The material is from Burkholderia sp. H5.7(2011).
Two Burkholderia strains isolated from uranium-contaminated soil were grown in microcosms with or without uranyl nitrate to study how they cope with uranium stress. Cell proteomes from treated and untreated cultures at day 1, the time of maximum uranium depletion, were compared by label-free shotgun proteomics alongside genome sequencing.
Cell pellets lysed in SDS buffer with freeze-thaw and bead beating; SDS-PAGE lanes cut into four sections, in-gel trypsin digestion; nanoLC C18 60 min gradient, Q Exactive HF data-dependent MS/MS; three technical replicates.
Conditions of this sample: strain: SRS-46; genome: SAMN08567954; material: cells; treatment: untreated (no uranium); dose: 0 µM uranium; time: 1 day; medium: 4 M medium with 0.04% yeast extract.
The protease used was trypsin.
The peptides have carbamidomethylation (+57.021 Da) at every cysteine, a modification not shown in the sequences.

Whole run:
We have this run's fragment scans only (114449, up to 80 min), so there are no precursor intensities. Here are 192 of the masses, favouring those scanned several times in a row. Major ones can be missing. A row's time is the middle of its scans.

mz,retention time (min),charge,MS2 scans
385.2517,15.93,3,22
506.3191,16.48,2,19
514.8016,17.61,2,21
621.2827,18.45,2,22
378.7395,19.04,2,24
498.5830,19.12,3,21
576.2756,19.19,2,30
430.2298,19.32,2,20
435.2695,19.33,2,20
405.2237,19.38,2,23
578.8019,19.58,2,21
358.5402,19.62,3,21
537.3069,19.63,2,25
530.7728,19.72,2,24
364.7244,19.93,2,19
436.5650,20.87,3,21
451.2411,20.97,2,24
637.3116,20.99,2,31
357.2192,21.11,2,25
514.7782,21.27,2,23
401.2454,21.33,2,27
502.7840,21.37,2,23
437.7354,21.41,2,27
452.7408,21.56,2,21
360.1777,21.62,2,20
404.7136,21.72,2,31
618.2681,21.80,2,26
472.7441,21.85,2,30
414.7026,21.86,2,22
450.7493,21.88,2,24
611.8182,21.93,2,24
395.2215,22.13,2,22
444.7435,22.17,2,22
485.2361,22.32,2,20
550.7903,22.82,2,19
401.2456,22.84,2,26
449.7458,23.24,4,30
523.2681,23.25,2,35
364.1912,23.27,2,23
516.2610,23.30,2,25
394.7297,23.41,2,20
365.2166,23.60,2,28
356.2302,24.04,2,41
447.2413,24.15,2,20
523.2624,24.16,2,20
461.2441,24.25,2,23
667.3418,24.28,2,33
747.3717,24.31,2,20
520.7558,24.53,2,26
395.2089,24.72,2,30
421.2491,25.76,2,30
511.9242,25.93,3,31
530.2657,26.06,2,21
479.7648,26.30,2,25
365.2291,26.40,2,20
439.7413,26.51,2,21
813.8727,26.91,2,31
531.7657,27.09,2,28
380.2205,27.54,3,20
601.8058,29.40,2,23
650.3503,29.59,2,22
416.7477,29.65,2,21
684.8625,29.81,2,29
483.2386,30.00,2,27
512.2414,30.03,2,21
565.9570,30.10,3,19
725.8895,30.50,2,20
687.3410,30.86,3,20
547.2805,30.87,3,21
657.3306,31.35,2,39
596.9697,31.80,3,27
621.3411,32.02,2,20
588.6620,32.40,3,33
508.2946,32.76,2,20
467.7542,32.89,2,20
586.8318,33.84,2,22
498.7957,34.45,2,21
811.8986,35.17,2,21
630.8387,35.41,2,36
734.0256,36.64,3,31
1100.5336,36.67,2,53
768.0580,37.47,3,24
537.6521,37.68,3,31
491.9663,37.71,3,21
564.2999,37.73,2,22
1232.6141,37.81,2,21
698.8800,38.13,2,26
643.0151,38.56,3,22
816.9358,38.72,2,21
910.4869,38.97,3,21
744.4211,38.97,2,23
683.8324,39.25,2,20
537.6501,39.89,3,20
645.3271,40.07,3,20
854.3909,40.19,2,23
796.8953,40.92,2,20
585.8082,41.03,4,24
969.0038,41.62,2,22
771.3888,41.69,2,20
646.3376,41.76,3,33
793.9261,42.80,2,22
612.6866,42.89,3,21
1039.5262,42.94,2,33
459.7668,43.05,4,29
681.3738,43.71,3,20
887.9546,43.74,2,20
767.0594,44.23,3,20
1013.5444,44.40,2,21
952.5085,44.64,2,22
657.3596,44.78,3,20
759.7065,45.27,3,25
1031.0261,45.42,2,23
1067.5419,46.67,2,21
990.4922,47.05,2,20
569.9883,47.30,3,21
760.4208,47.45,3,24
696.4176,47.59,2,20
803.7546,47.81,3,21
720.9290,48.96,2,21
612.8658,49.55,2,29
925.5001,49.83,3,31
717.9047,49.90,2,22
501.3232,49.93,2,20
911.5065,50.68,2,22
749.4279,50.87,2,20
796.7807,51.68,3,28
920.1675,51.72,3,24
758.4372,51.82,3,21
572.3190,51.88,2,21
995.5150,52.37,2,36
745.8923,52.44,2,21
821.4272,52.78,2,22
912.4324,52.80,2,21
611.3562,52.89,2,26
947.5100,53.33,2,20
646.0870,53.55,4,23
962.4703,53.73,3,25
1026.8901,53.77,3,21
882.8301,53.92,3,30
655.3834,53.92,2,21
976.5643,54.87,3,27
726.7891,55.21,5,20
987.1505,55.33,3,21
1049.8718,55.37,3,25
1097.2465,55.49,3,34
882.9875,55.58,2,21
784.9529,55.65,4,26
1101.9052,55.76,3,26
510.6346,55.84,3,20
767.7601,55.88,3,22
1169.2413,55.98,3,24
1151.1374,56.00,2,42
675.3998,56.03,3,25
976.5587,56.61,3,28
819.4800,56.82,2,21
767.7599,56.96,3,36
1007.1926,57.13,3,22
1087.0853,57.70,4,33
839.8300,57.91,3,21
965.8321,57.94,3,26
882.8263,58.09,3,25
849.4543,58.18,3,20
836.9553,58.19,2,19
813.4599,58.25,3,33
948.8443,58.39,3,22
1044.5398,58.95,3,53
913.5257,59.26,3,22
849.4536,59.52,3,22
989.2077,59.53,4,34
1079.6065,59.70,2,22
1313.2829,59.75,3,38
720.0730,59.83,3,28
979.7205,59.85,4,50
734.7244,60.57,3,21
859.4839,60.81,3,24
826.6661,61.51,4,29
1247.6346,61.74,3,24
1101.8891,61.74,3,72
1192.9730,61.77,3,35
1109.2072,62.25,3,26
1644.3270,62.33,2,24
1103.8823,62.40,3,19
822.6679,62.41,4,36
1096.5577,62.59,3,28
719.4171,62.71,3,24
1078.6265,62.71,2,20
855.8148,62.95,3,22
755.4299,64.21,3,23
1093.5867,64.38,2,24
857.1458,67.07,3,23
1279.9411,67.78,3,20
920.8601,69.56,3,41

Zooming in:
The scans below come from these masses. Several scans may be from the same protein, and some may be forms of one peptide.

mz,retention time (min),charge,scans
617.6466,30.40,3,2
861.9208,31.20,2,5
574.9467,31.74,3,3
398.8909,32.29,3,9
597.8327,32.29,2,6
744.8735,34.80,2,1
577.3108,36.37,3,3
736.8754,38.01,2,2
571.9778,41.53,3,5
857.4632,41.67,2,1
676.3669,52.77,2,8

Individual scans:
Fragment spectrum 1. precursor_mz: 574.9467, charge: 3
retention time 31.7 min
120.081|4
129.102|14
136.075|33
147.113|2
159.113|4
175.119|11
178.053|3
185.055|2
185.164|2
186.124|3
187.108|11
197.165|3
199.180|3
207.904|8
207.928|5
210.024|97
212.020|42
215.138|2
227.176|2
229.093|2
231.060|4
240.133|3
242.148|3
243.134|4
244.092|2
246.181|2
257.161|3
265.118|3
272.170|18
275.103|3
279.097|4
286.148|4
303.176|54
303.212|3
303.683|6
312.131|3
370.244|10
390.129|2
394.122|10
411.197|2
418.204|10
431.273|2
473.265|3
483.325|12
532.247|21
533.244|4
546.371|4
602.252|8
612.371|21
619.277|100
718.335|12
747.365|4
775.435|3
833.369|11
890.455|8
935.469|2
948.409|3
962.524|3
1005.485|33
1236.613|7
Possible sequences:
1) KQLLEYDDVSNDQR | 99%
Protein: Protein translocase subunit SecA (secA, A0AB73FRY0, Burkholderia ubonensis)
Matched peaks: {"175.119": "y1", "303.176": "y2", "418.204": "y3", "532.247": "y4", "619.277": "y5", "718.335": "y6", "833.369": "y7", "948.409": "y8", "257.161": "b2", "370.244": "b3", "483.325": "b4", "612.371": "b5", "775.435": "b6", "890.455": "b7", "1005.485": "b8", "286.148": "y2-NH3", "602.252": "y5-NH3", "240.133": "b2-NH3", "120.081": "b2-H2O++", "159.113": "int. VS-CO", "187.108": "int. VS", "199.180": "int. LL-CO", "215.138": "int. LE-CO", "227.176": "int. LL", "231.060": "int. DD", "242.148": "int. QL", "243.134": "int. LE", "244.092": "int. DQ", "279.097": "int. YD", "394.122": "int. YDD", "136.075": "imm(Y)"}

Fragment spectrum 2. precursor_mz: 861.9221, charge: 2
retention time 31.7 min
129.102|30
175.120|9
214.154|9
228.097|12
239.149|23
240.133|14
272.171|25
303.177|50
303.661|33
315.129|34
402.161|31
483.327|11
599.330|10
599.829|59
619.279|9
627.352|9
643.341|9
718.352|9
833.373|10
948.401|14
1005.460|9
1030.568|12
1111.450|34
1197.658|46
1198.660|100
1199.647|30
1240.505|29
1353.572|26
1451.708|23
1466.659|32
Same neutral mass as scan 1, in a different charge state and at about the same time. Shared peaks include that scan's b4, y1, y2, y5, y6, y7 and y8.
Possible sequences:
1) KQLLEYDDVSNDQR | 99%
Protein: Protein translocase subunit SecA (secA, A0AB73FRY0, Burkholderia ubonensis)
Matched peaks: {"175.120": "y1", "303.177": "y2", "619.279": "y5", "718.352": "y6", "833.373": "y7", "948.401": "y8", "1111.450": "y9", "1240.505": "y10", "1353.572": "y11", "1466.659": "y12", "483.327": "b4", "239.149": "b2-H2O", "240.133": "b2-NH3"}

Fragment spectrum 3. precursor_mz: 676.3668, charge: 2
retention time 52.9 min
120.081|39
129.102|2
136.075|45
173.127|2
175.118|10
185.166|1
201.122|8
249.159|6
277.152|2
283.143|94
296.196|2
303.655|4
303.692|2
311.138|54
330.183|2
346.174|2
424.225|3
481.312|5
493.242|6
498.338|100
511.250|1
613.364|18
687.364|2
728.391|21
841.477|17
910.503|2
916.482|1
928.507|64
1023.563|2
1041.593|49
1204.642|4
Possible sequences:
1) FYLSLDDPLLR | 99%
Protein: Protein translocase subunit SecA (secA, A0AB73FRY0, Burkholderia ubonensis)
Matched peaks: {"175.118": "y1", "498.338": "y4", "613.364": "y5", "728.391": "y6", "841.477": "y7", "928.507": "y8", "1041.593": "y9", "1204.642": "y10", "311.138": "b2", "424.225": "b3", "511.250": "b4", "481.312": "y4-NH3", "910.503": "y8-H2O", "493.242": "b4-H2O", "283.143": "a2", "173.127": "int. LS-CO", "201.122": "int. LS", "249.159": "int. YL-CO", "277.152": "int. YL", "120.081": "imm(F)", "136.075": "imm(Y)"}

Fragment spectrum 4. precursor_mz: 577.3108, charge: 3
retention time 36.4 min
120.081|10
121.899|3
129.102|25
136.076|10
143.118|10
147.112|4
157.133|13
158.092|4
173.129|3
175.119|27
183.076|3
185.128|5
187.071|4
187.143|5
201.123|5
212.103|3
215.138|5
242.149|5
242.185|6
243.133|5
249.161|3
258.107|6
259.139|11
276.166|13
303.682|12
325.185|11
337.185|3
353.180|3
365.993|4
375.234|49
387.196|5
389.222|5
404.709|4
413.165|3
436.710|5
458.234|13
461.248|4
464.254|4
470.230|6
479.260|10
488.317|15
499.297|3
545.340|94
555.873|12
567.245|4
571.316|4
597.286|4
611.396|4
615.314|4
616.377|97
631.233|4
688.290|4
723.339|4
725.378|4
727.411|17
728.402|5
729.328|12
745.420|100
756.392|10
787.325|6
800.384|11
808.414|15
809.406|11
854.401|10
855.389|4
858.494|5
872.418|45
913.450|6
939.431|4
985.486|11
Possible sequences:
1) LKM(ox)PEGEAIEAGIVTR | 98%
Protein: Protein translocase subunit SecA (secA, A0AB73FRY0, Burkholderia ubonensis)
Matched peaks: {"175.119": "y1", "276.166": "y2", "375.234": "y3", "488.317": "y4", "545.340": "y5", "616.377": "y6", "745.420": "y7", "858.494": "y8", "242.185": "b2", "389.222": "b3", "615.314": "b5", "872.418": "b8", "436.710": "b8++", "985.486": "b9", "158.092": "y1-NH3", "259.139": "y2-NH3", "727.411": "y7-H2O", "728.402": "y7-NH3", "808.414": "b8-CH4SO", "854.401": "b8-H2O", "855.389": "b8-NH3", "157.133": "int. AI-CO", "173.129": "int. VT-CO", "185.128": "int. AI", "187.071": "int. EG", "201.123": "int. VT", "215.138": "int. IE-CO", "242.149": "int. AGI", "243.133": "int. IE", "258.107": "int. GEA", "413.165": "int. PEGE", "597.286": "int. PEGEAI"}

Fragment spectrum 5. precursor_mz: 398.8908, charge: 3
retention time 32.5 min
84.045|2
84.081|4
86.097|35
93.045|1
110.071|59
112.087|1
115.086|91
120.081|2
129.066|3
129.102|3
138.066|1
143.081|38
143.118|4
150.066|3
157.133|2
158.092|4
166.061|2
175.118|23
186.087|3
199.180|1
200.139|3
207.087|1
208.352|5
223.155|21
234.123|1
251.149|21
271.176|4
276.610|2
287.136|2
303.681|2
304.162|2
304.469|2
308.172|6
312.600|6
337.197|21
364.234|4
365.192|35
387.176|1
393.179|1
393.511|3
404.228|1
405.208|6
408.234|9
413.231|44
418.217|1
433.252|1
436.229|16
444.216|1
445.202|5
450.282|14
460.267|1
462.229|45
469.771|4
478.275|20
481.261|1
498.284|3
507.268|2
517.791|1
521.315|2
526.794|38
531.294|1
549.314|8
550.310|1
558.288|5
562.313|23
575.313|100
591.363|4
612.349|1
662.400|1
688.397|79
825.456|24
Possible sequences:
1) AAGGLHIIGTER | 99%
Protein: Protein translocase subunit SecA (secA, A0AB73FRY0, Burkholderia ubonensis)
Matched peaks: {"175.118": "y1", "304.162": "y2", "405.208": "y3", "462.229": "y4", "575.313": "y5", "688.397": "y6", "825.456": "y7", "413.231": "y7++", "469.771": "y8++", "498.284": "y9++", "526.794": "y10++", "562.313": "y11++", "143.081": "b2", "507.268": "b6", "158.092": "y1-NH3", "287.136": "y2-NH3", "444.216": "y4-H2O", "445.202": "y4-NH3", "558.288": "y5-NH3", "404.228": "y7-H2O++", "517.791": "y10-H2O++", "115.086": "a2", "129.066": "int. AG", "186.087": "int. AGG", "223.155": "int. LH-CO", "251.149": "int. LH", "308.172": "int. GLH", "364.234": "int. LHI", "365.192": "int. GGLH", "84.045": "imm(E-H2O)", "86.097": "imm(L/I)", "110.071": "imm(H)", "112.087": "imm(R-NH3)"}

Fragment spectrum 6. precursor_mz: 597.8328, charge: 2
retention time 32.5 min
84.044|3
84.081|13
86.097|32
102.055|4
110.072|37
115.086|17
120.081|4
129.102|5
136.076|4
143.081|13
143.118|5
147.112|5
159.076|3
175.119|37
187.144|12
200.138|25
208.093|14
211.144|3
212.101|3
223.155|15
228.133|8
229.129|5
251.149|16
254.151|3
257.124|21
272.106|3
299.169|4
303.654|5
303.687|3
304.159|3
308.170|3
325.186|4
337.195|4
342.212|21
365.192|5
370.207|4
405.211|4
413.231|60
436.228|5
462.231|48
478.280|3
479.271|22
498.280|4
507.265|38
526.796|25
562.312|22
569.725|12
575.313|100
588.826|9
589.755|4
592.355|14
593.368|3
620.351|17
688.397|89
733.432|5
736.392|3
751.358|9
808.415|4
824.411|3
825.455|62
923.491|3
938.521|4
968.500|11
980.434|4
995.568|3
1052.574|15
The same neutral mass as scan 5, at another charge and at about the same time. Recurring here: scan 5's y4, y5, y6, y7, y7++, y9++, y10++ and y11++.
Possible sequences:
1) AAGGLHIIGTER | 99%
Protein: Protein translocase subunit SecA (secA, A0AB73FRY0, Burkholderia ubonensis)
Matched peaks: {"175.119": "y1", "304.159": "y2", "405.211": "y3", "462.231": "y4", "575.313": "y5", "688.397": "y6", "825.455": "y7", "413.231": "y7++", "995.568": "y9", "498.280": "y9++", "1052.574": "y10", "526.796": "y10++", "562.312": "y11++", "143.081": "b2", "257.124": "b4", "370.207": "b5", "507.265": "b6", "620.351": "b7", "733.432": "b8", "115.086": "a2", "229.129": "a4", "342.212": "a5", "479.271": "a6", "592.355": "a7", "588.826": "p-H2O++", "159.076": "int. GT", "223.155": "int. LH-CO", "228.133": "int. GGL", "251.149": "int. LH", "299.169": "int. AGGL", "308.170": "int. GLH", "365.192": "int. GGLH", "84.044": "imm(E-H2O)", "86.097": "imm(L/I)", "102.055": "imm(E)", "110.072": "imm(H)"}

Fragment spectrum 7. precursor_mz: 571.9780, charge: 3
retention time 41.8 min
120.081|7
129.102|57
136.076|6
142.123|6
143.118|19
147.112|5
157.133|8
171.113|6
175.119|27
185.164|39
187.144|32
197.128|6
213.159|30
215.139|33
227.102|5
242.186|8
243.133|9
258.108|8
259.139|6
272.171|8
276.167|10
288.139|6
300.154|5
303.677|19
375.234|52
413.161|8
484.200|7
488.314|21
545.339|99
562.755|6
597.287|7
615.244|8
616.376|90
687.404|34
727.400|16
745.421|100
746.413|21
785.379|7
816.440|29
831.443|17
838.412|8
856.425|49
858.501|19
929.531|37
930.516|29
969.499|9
Against scan 4, this peptide measures about 16.00 Da lighter. The peaks in common include that scan's y1, y2, y3, y4, y5, y6, y7 and y8. Moved by the same mass: that scan's b8 to 856.425, b9 to 969.499.
Possible sequences:
1) LKMPEGEAIEAGIVTR | 98%
Protein: Protein translocase subunit SecA (secA, A0AB73FRY0, Burkholderia ubonensis)
Matched peaks: {"175.119": "y1", "276.167": "y2", "375.234": "y3", "488.314": "y4", "545.339": "y5", "616.376": "y6", "745.421": "y7", "858.501": "y8", "929.531": "y9", "242.186": "b2", "785.379": "b7", "856.425": "b8", "969.499": "b9", "259.139": "y2-NH3", "727.400": "y7-H2O", "838.412": "b8-H2O", "143.118": "int. GI-CO", "171.113": "int. GI", "185.164": "int. IV-CO", "213.159": "int. IV", "215.139": "int. IE-CO", "227.102": "int. PE", "243.133": "int. IE", "258.108": "int. GEA", "484.200": "int. PEGEA", "597.287": "int. PEGEAI"}

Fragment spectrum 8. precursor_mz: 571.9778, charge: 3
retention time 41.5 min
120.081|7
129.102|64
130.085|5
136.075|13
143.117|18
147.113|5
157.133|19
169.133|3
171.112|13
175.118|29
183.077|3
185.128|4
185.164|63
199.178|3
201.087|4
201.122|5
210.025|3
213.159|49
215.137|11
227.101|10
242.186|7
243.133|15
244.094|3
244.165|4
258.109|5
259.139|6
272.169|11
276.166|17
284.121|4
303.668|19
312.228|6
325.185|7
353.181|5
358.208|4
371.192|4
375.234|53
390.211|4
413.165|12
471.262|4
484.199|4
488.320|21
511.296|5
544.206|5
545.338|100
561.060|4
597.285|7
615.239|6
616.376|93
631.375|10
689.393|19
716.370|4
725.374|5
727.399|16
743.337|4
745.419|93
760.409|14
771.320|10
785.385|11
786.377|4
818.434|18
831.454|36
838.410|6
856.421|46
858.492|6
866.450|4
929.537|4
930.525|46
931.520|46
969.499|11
Same precursor as scan 7 and at about the same time. Shared peaks include scan 7's y1, y2, y3, y4, y5, y6, y7 and y9.
Possible sequences:
1) LKMPEGEAIEAGIVTR | 99%
Protein: Protein translocase subunit SecA (secA, A0AB73FRY0, Burkholderia ubonensis)
Matched peaks: {"175.118": "y1", "276.166": "y2", "375.234": "y3", "488.320": "y4", "545.338": "y5", "616.376": "y6", "745.419": "y7", "929.537": "y9", "242.186": "b2", "785.385": "b7", "856.421": "b8", "969.499": "b9", "259.139": "y2-NH3", "358.208": "y3-NH3", "838.410": "b8-H2O", "143.117": "int. GI-CO", "157.133": "int. AI-CO", "171.112": "int. GI", "183.077": "int. EA-H2O", "185.128": "int. AI", "185.164": "int. IV-CO", "201.087": "int. EA", "201.122": "int. VT", "213.159": "int. IV", "215.137": "int. IE-CO", "227.101": "int. PE", "243.133": "int. IE", "258.109": "int. GEA", "284.121": "int. PEG", "371.192": "int. GEAI", "413.165": "int. PEGE", "484.199": "int. PEGEA", "597.285": "int. PEGEAI"}

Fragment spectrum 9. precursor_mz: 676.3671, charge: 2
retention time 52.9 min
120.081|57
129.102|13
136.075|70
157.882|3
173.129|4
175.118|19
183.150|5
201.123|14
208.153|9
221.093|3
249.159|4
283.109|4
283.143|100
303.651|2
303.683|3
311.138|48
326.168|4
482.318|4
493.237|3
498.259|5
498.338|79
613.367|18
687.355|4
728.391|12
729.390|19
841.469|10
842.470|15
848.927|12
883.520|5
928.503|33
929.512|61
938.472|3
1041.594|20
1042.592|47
The same precursor as scan 3 and at about the same time. The peaks in common include scan 3's b2, y1, y4, y5, y6, y7, y8 and y9.
Possible sequences:
1) FYLSLDDPLLR | 99%
Protein: Protein translocase subunit SecA (secA, A0AB73FRY0, Burkholderia ubonensis)
Matched peaks: {"175.118": "y1", "498.338": "y4", "613.367": "y5", "728.391": "y6", "841.469": "y7", "928.503": "y8", "1041.594": "y9", "311.138": "b2", "493.237": "b4-H2O", "283.143": "a2", "173.129": "int. LS-CO", "201.123": "int. LS", "326.168": "int. DPL", "120.081": "imm(F)", "136.075": "imm(Y)"}

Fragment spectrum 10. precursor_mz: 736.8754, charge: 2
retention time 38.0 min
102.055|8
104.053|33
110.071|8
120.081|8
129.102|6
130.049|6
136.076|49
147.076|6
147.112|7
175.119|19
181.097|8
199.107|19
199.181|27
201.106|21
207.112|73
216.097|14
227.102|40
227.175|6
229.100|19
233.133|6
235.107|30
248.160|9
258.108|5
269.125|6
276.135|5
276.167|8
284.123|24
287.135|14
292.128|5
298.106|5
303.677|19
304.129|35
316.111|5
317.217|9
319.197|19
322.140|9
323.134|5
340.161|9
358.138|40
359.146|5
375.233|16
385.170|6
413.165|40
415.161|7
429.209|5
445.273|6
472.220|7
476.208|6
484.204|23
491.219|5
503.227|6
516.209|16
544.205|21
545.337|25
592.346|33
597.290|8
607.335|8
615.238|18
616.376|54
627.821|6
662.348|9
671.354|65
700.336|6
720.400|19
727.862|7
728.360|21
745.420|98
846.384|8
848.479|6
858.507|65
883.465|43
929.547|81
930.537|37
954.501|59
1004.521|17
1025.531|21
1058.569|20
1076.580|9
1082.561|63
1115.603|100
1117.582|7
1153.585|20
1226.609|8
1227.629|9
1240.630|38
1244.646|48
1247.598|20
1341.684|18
Against scan 8, the neutral mass is about 241.18 Da lighter. Shared peaks include that scan's y1, y2, y3, y5, y6, y7 and y9. Moved by the same mass: scan 8's b7 to 544.205 (b5 here), b8 to 615.238 (b6 here).
Possible sequences:
1) MPEGEAIEAGIVTR | 99%
Protein: Protein translocase subunit SecA (secA, A0AB73FRY0, Burkholderia ubonensis)
Matched peaks: {"175.119": "y1", "276.167": "y2", "375.233": "y3", "545.337": "y5", "616.376": "y6", "745.420": "y7", "858.507": "y8", "929.547": "y9", "1058.569": "y10", "1115.603": "y11", "1244.646": "y12", "1341.684": "y13", "671.354": "y13++", "229.100": "b2", "358.138": "b3", "415.161": "b4", "544.205": "b5", "615.238": "b6", "1227.629": "y12-NH3", "662.348": "y13-H2O++", "201.106": "a2", "516.209": "a5", "727.862": "p-H2O++", "728.360": "p-NH3++", "199.107": "int. PE-CO", "227.102": "int. PE", "258.108": "int. GEA", "284.123": "int. PEG", "316.111": "int. EGE", "413.165": "int. PEGE", "484.204": "int. PEGEA", "597.290": "int. PEGEAI", "102.055": "imm(E)", "104.053": "imm(M)"}
Probably co-isolated: AYSAGAAYQFQGLK [z=2] - y1 147.112, b2 235.107, y3 317.217, b3 322.140, y4 445.273, y5 592.346, y6 720.400, y7 883.465, y8 954.501, y10 1082.561, y12 1240.630

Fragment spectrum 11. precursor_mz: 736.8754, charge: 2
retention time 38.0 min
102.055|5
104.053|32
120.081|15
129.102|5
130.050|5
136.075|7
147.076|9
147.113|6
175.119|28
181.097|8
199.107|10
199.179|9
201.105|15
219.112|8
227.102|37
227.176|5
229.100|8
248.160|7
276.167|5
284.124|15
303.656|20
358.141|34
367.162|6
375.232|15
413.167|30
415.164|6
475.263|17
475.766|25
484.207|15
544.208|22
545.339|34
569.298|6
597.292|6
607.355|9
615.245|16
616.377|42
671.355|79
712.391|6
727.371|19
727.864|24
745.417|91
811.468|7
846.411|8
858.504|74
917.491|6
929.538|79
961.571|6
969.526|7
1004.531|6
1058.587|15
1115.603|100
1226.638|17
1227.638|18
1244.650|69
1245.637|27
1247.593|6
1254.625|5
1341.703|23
Same precursor as scan 10 and at about the same time. Recurring here: scan 10's y7, y8, y9, y10, y11, y12, y13 and y13++.
Possible sequences:
1) MPEGEAIEAGIVTR | 99%
Protein: Protein translocase subunit SecA (secA, A0AB73FRY0, Burkholderia ubonensis)
Matched peaks: {"175.119": "y1", "276.167": "y2", "375.232": "y3", "545.339": "y5", "616.377": "y6", "745.417": "y7", "858.504": "y8", "929.538": "y9", "1058.587": "y10", "1115.603": "y11", "1244.650": "y12", "1341.703": "y13", "671.355": "y13++", "229.100": "b2", "358.141": "b3", "415.164": "b4", "544.208": "b5", "615.245": "b6", "1226.638": "y12-H2O", "1227.638": "y12-NH3", "201.105": "a2", "727.864": "p-H2O++", "199.107": "int. PE-CO", "227.102": "int. PE", "284.124": "int. PEG", "413.167": "int. PEGE", "484.207": "int. PEGEA", "102.055": "imm(E)", "104.053": "imm(M)"}

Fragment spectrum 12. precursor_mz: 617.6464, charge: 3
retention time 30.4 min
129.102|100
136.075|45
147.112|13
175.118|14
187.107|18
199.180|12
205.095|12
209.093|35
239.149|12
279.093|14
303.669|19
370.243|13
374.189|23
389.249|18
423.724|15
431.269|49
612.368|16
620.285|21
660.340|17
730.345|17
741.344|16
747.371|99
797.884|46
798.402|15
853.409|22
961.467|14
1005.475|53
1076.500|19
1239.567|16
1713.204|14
Against scan 2, this peptide measures about 128.09 Da heavier. Shifted by that mass: that scan's y2 to 431.269 (y3 here), y5 to 747.371 (y6 here), y7 to 961.467 (y8 here), y8 to 1076.500 (y9 here).
Possible sequences:
1) KQLLEYDDVSNDQRK | 99%
Protein: Protein translocase subunit SecA (secA, A0AB73FRY0, Burkholderia ubonensis)
Matched peaks: {"147.112": "y1", "431.269": "y3", "660.340": "y5", "747.371": "y6", "374.189": "y6++", "423.724": "y7++", "961.467": "y8", "1076.500": "y9", "1239.567": "y10", "620.285": "y10++", "741.344": "y12++", "797.884": "y13++", "370.243": "b3", "612.368": "b5", "1005.475": "b8", "129.102": "y1-H2O", "730.345": "y6-NH3", "853.409": "y14-NH3++", "239.149": "b2-H2O", "187.107": "int. VS", "136.075": "imm(Y)"}

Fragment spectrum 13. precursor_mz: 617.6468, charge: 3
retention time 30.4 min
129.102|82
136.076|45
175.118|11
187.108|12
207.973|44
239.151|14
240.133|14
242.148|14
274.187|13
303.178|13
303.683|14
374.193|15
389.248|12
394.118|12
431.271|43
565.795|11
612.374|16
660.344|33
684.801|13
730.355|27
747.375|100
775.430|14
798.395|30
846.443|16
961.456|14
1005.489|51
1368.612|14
The same precursor as scan 12 and at about the same time. Recurring here: scan 12's b5, b8, y3, y5, y6, y6++ and y8.
Possible sequences:
1) KQLLEYDDVSNDQRK | 99%
Protein: Protein translocase subunit SecA (secA, A0AB73FRY0, Burkholderia ubonensis)
Matched peaks: {"431.271": "y3", "660.344": "y5", "747.375": "y6", "374.193": "y6++", "846.443": "y7", "961.456": "y8", "1368.612": "y11", "684.801": "y11++", "612.374": "b5", "775.430": "b6", "1005.489": "b8", "129.102": "y1-H2O", "730.355": "y6-NH3", "239.151": "b2-H2O", "240.133": "b2-NH3", "187.108": "int. VS", "242.148": "int. QL", "136.076": "imm(Y)"}

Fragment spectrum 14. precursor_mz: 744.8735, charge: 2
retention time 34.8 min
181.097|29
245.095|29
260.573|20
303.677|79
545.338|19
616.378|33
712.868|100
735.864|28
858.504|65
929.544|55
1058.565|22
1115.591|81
Relative to scan 10, the neutral mass is about 16.00 Da heavier. The peaks in common include that scan's y5, y6, y8, y9, y10 and y11. Shifted by that mass: that scan's b2 to 245.095.
Possible sequences:
1) M(ox)PEGEAIEAGIVTR | 99%
Protein: Protein translocase subunit SecA (secA, A0AB73FRY0, Burkholderia ubonensis)
Matched peaks: {"545.338": "y5", "616.378": "y6", "858.504": "y8", "929.544": "y9", "1058.565": "y10", "1115.591": "y11", "245.095": "b2", "181.097": "b2-CH4SO", "712.868": "p-CH4SO++", "735.864": "p-H2O++"}

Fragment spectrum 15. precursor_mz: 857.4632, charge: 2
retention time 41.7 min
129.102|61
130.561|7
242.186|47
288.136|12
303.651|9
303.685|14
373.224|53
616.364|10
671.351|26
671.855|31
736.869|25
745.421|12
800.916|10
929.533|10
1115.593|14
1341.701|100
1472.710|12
Same neutral mass as scan 8, in a different charge state and at about the same time. The peaks in common include scan 8's b2, y6, y7 and y9.
Possible sequences:
1) LKMPEGEAIEAGIVTR | 90%
Protein: Protein translocase subunit SecA (secA, A0AB73FRY0, Burkholderia ubonensis)
Matched peaks: {"616.364": "y6", "745.421": "y7", "929.533": "y9", "1115.593": "y11", "1341.701": "y13", "671.351": "y13++", "736.869": "y14++", "800.916": "y15++", "242.186": "b2", "373.224": "b3", "671.855": "y13++ 13C"}

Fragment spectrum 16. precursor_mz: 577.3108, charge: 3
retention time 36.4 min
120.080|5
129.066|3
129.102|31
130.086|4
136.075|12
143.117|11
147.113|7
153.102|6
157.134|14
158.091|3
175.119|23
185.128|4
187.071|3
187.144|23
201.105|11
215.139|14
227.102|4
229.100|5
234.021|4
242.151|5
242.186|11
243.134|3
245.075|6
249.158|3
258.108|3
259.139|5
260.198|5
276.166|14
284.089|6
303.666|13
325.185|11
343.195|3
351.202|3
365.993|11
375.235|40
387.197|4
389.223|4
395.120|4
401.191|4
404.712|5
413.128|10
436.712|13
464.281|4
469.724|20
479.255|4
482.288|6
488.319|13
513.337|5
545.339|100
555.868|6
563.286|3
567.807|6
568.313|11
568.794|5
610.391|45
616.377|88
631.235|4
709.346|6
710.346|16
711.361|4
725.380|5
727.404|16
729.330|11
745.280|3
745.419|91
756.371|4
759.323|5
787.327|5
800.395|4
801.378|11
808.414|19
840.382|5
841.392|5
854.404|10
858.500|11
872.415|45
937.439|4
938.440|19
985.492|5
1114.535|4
The same precursor as scan 4 and at about the same time. The peaks in common include that scan's y1, y2, y3, y4, y5, y6, y7 and y8.
Possible sequences:
1) LKM(ox)PEGEAIEAGIVTR | 99%
Protein: Protein translocase subunit SecA (secA, A0AB73FRY0, Burkholderia ubonensis)
Matched peaks: {"175.119": "y1", "276.166": "y2", "375.235": "y3", "488.319": "y4", "545.339": "y5", "616.377": "y6", "745.419": "y7", "858.500": "y8", "242.186": "b2", "389.223": "b3", "801.378": "b7", "401.191": "b7++", "872.415": "b8", "436.712": "b8++", "985.492": "b9", "1114.535": "b10", "158.091": "y1-NH3", "259.139": "y2-NH3", "727.404": "y7-H2O", "800.395": "y15-NH3++", "808.414": "b8-CH4SO", "854.404": "b8-H2O", "129.066": "int. AG", "157.134": "int. AI-CO", "185.128": "int. AI", "187.071": "int. EG", "215.139": "int. IE-CO", "227.102": "int. PE", "242.151": "int. AGI", "243.134": "int. IE", "258.108": "int. GEA"}

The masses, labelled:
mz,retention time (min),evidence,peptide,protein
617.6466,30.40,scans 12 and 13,KQLLEYDDVSNDQRK,secA
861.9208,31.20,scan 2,KQLLEYDDVSNDQR,secA
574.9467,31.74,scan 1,KQLLEYDDVSNDQR,secA
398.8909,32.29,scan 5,AAGGLHIIGTER,secA
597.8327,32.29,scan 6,AAGGLHIIGTER,secA
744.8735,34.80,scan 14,M(ox)PEGEAIEAGIVTR,secA
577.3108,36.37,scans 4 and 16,LKM(ox)PEGEAIEAGIVTR,secA
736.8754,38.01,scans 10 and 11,MPEGEAIEAGIVTR,secA
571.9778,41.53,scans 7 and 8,LKMPEGEAIEAGIVTR,secA
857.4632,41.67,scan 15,LKMPEGEAIEAGIVTR,secA
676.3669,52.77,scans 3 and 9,FYLSLDDPLLR,secA

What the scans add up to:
- Scans 1, 2, 3, 4, 5, 6, 7, 8, 9, 10, 11, 12, 13, 14, 15 and 16: 6 peptides of Protein translocase subunit SecA (secA, A0AB73FRY0, Burkholderia ubonensis). These scans cover residues 560-571, 596-606, 620-635 and 653-667 of its 932 residues.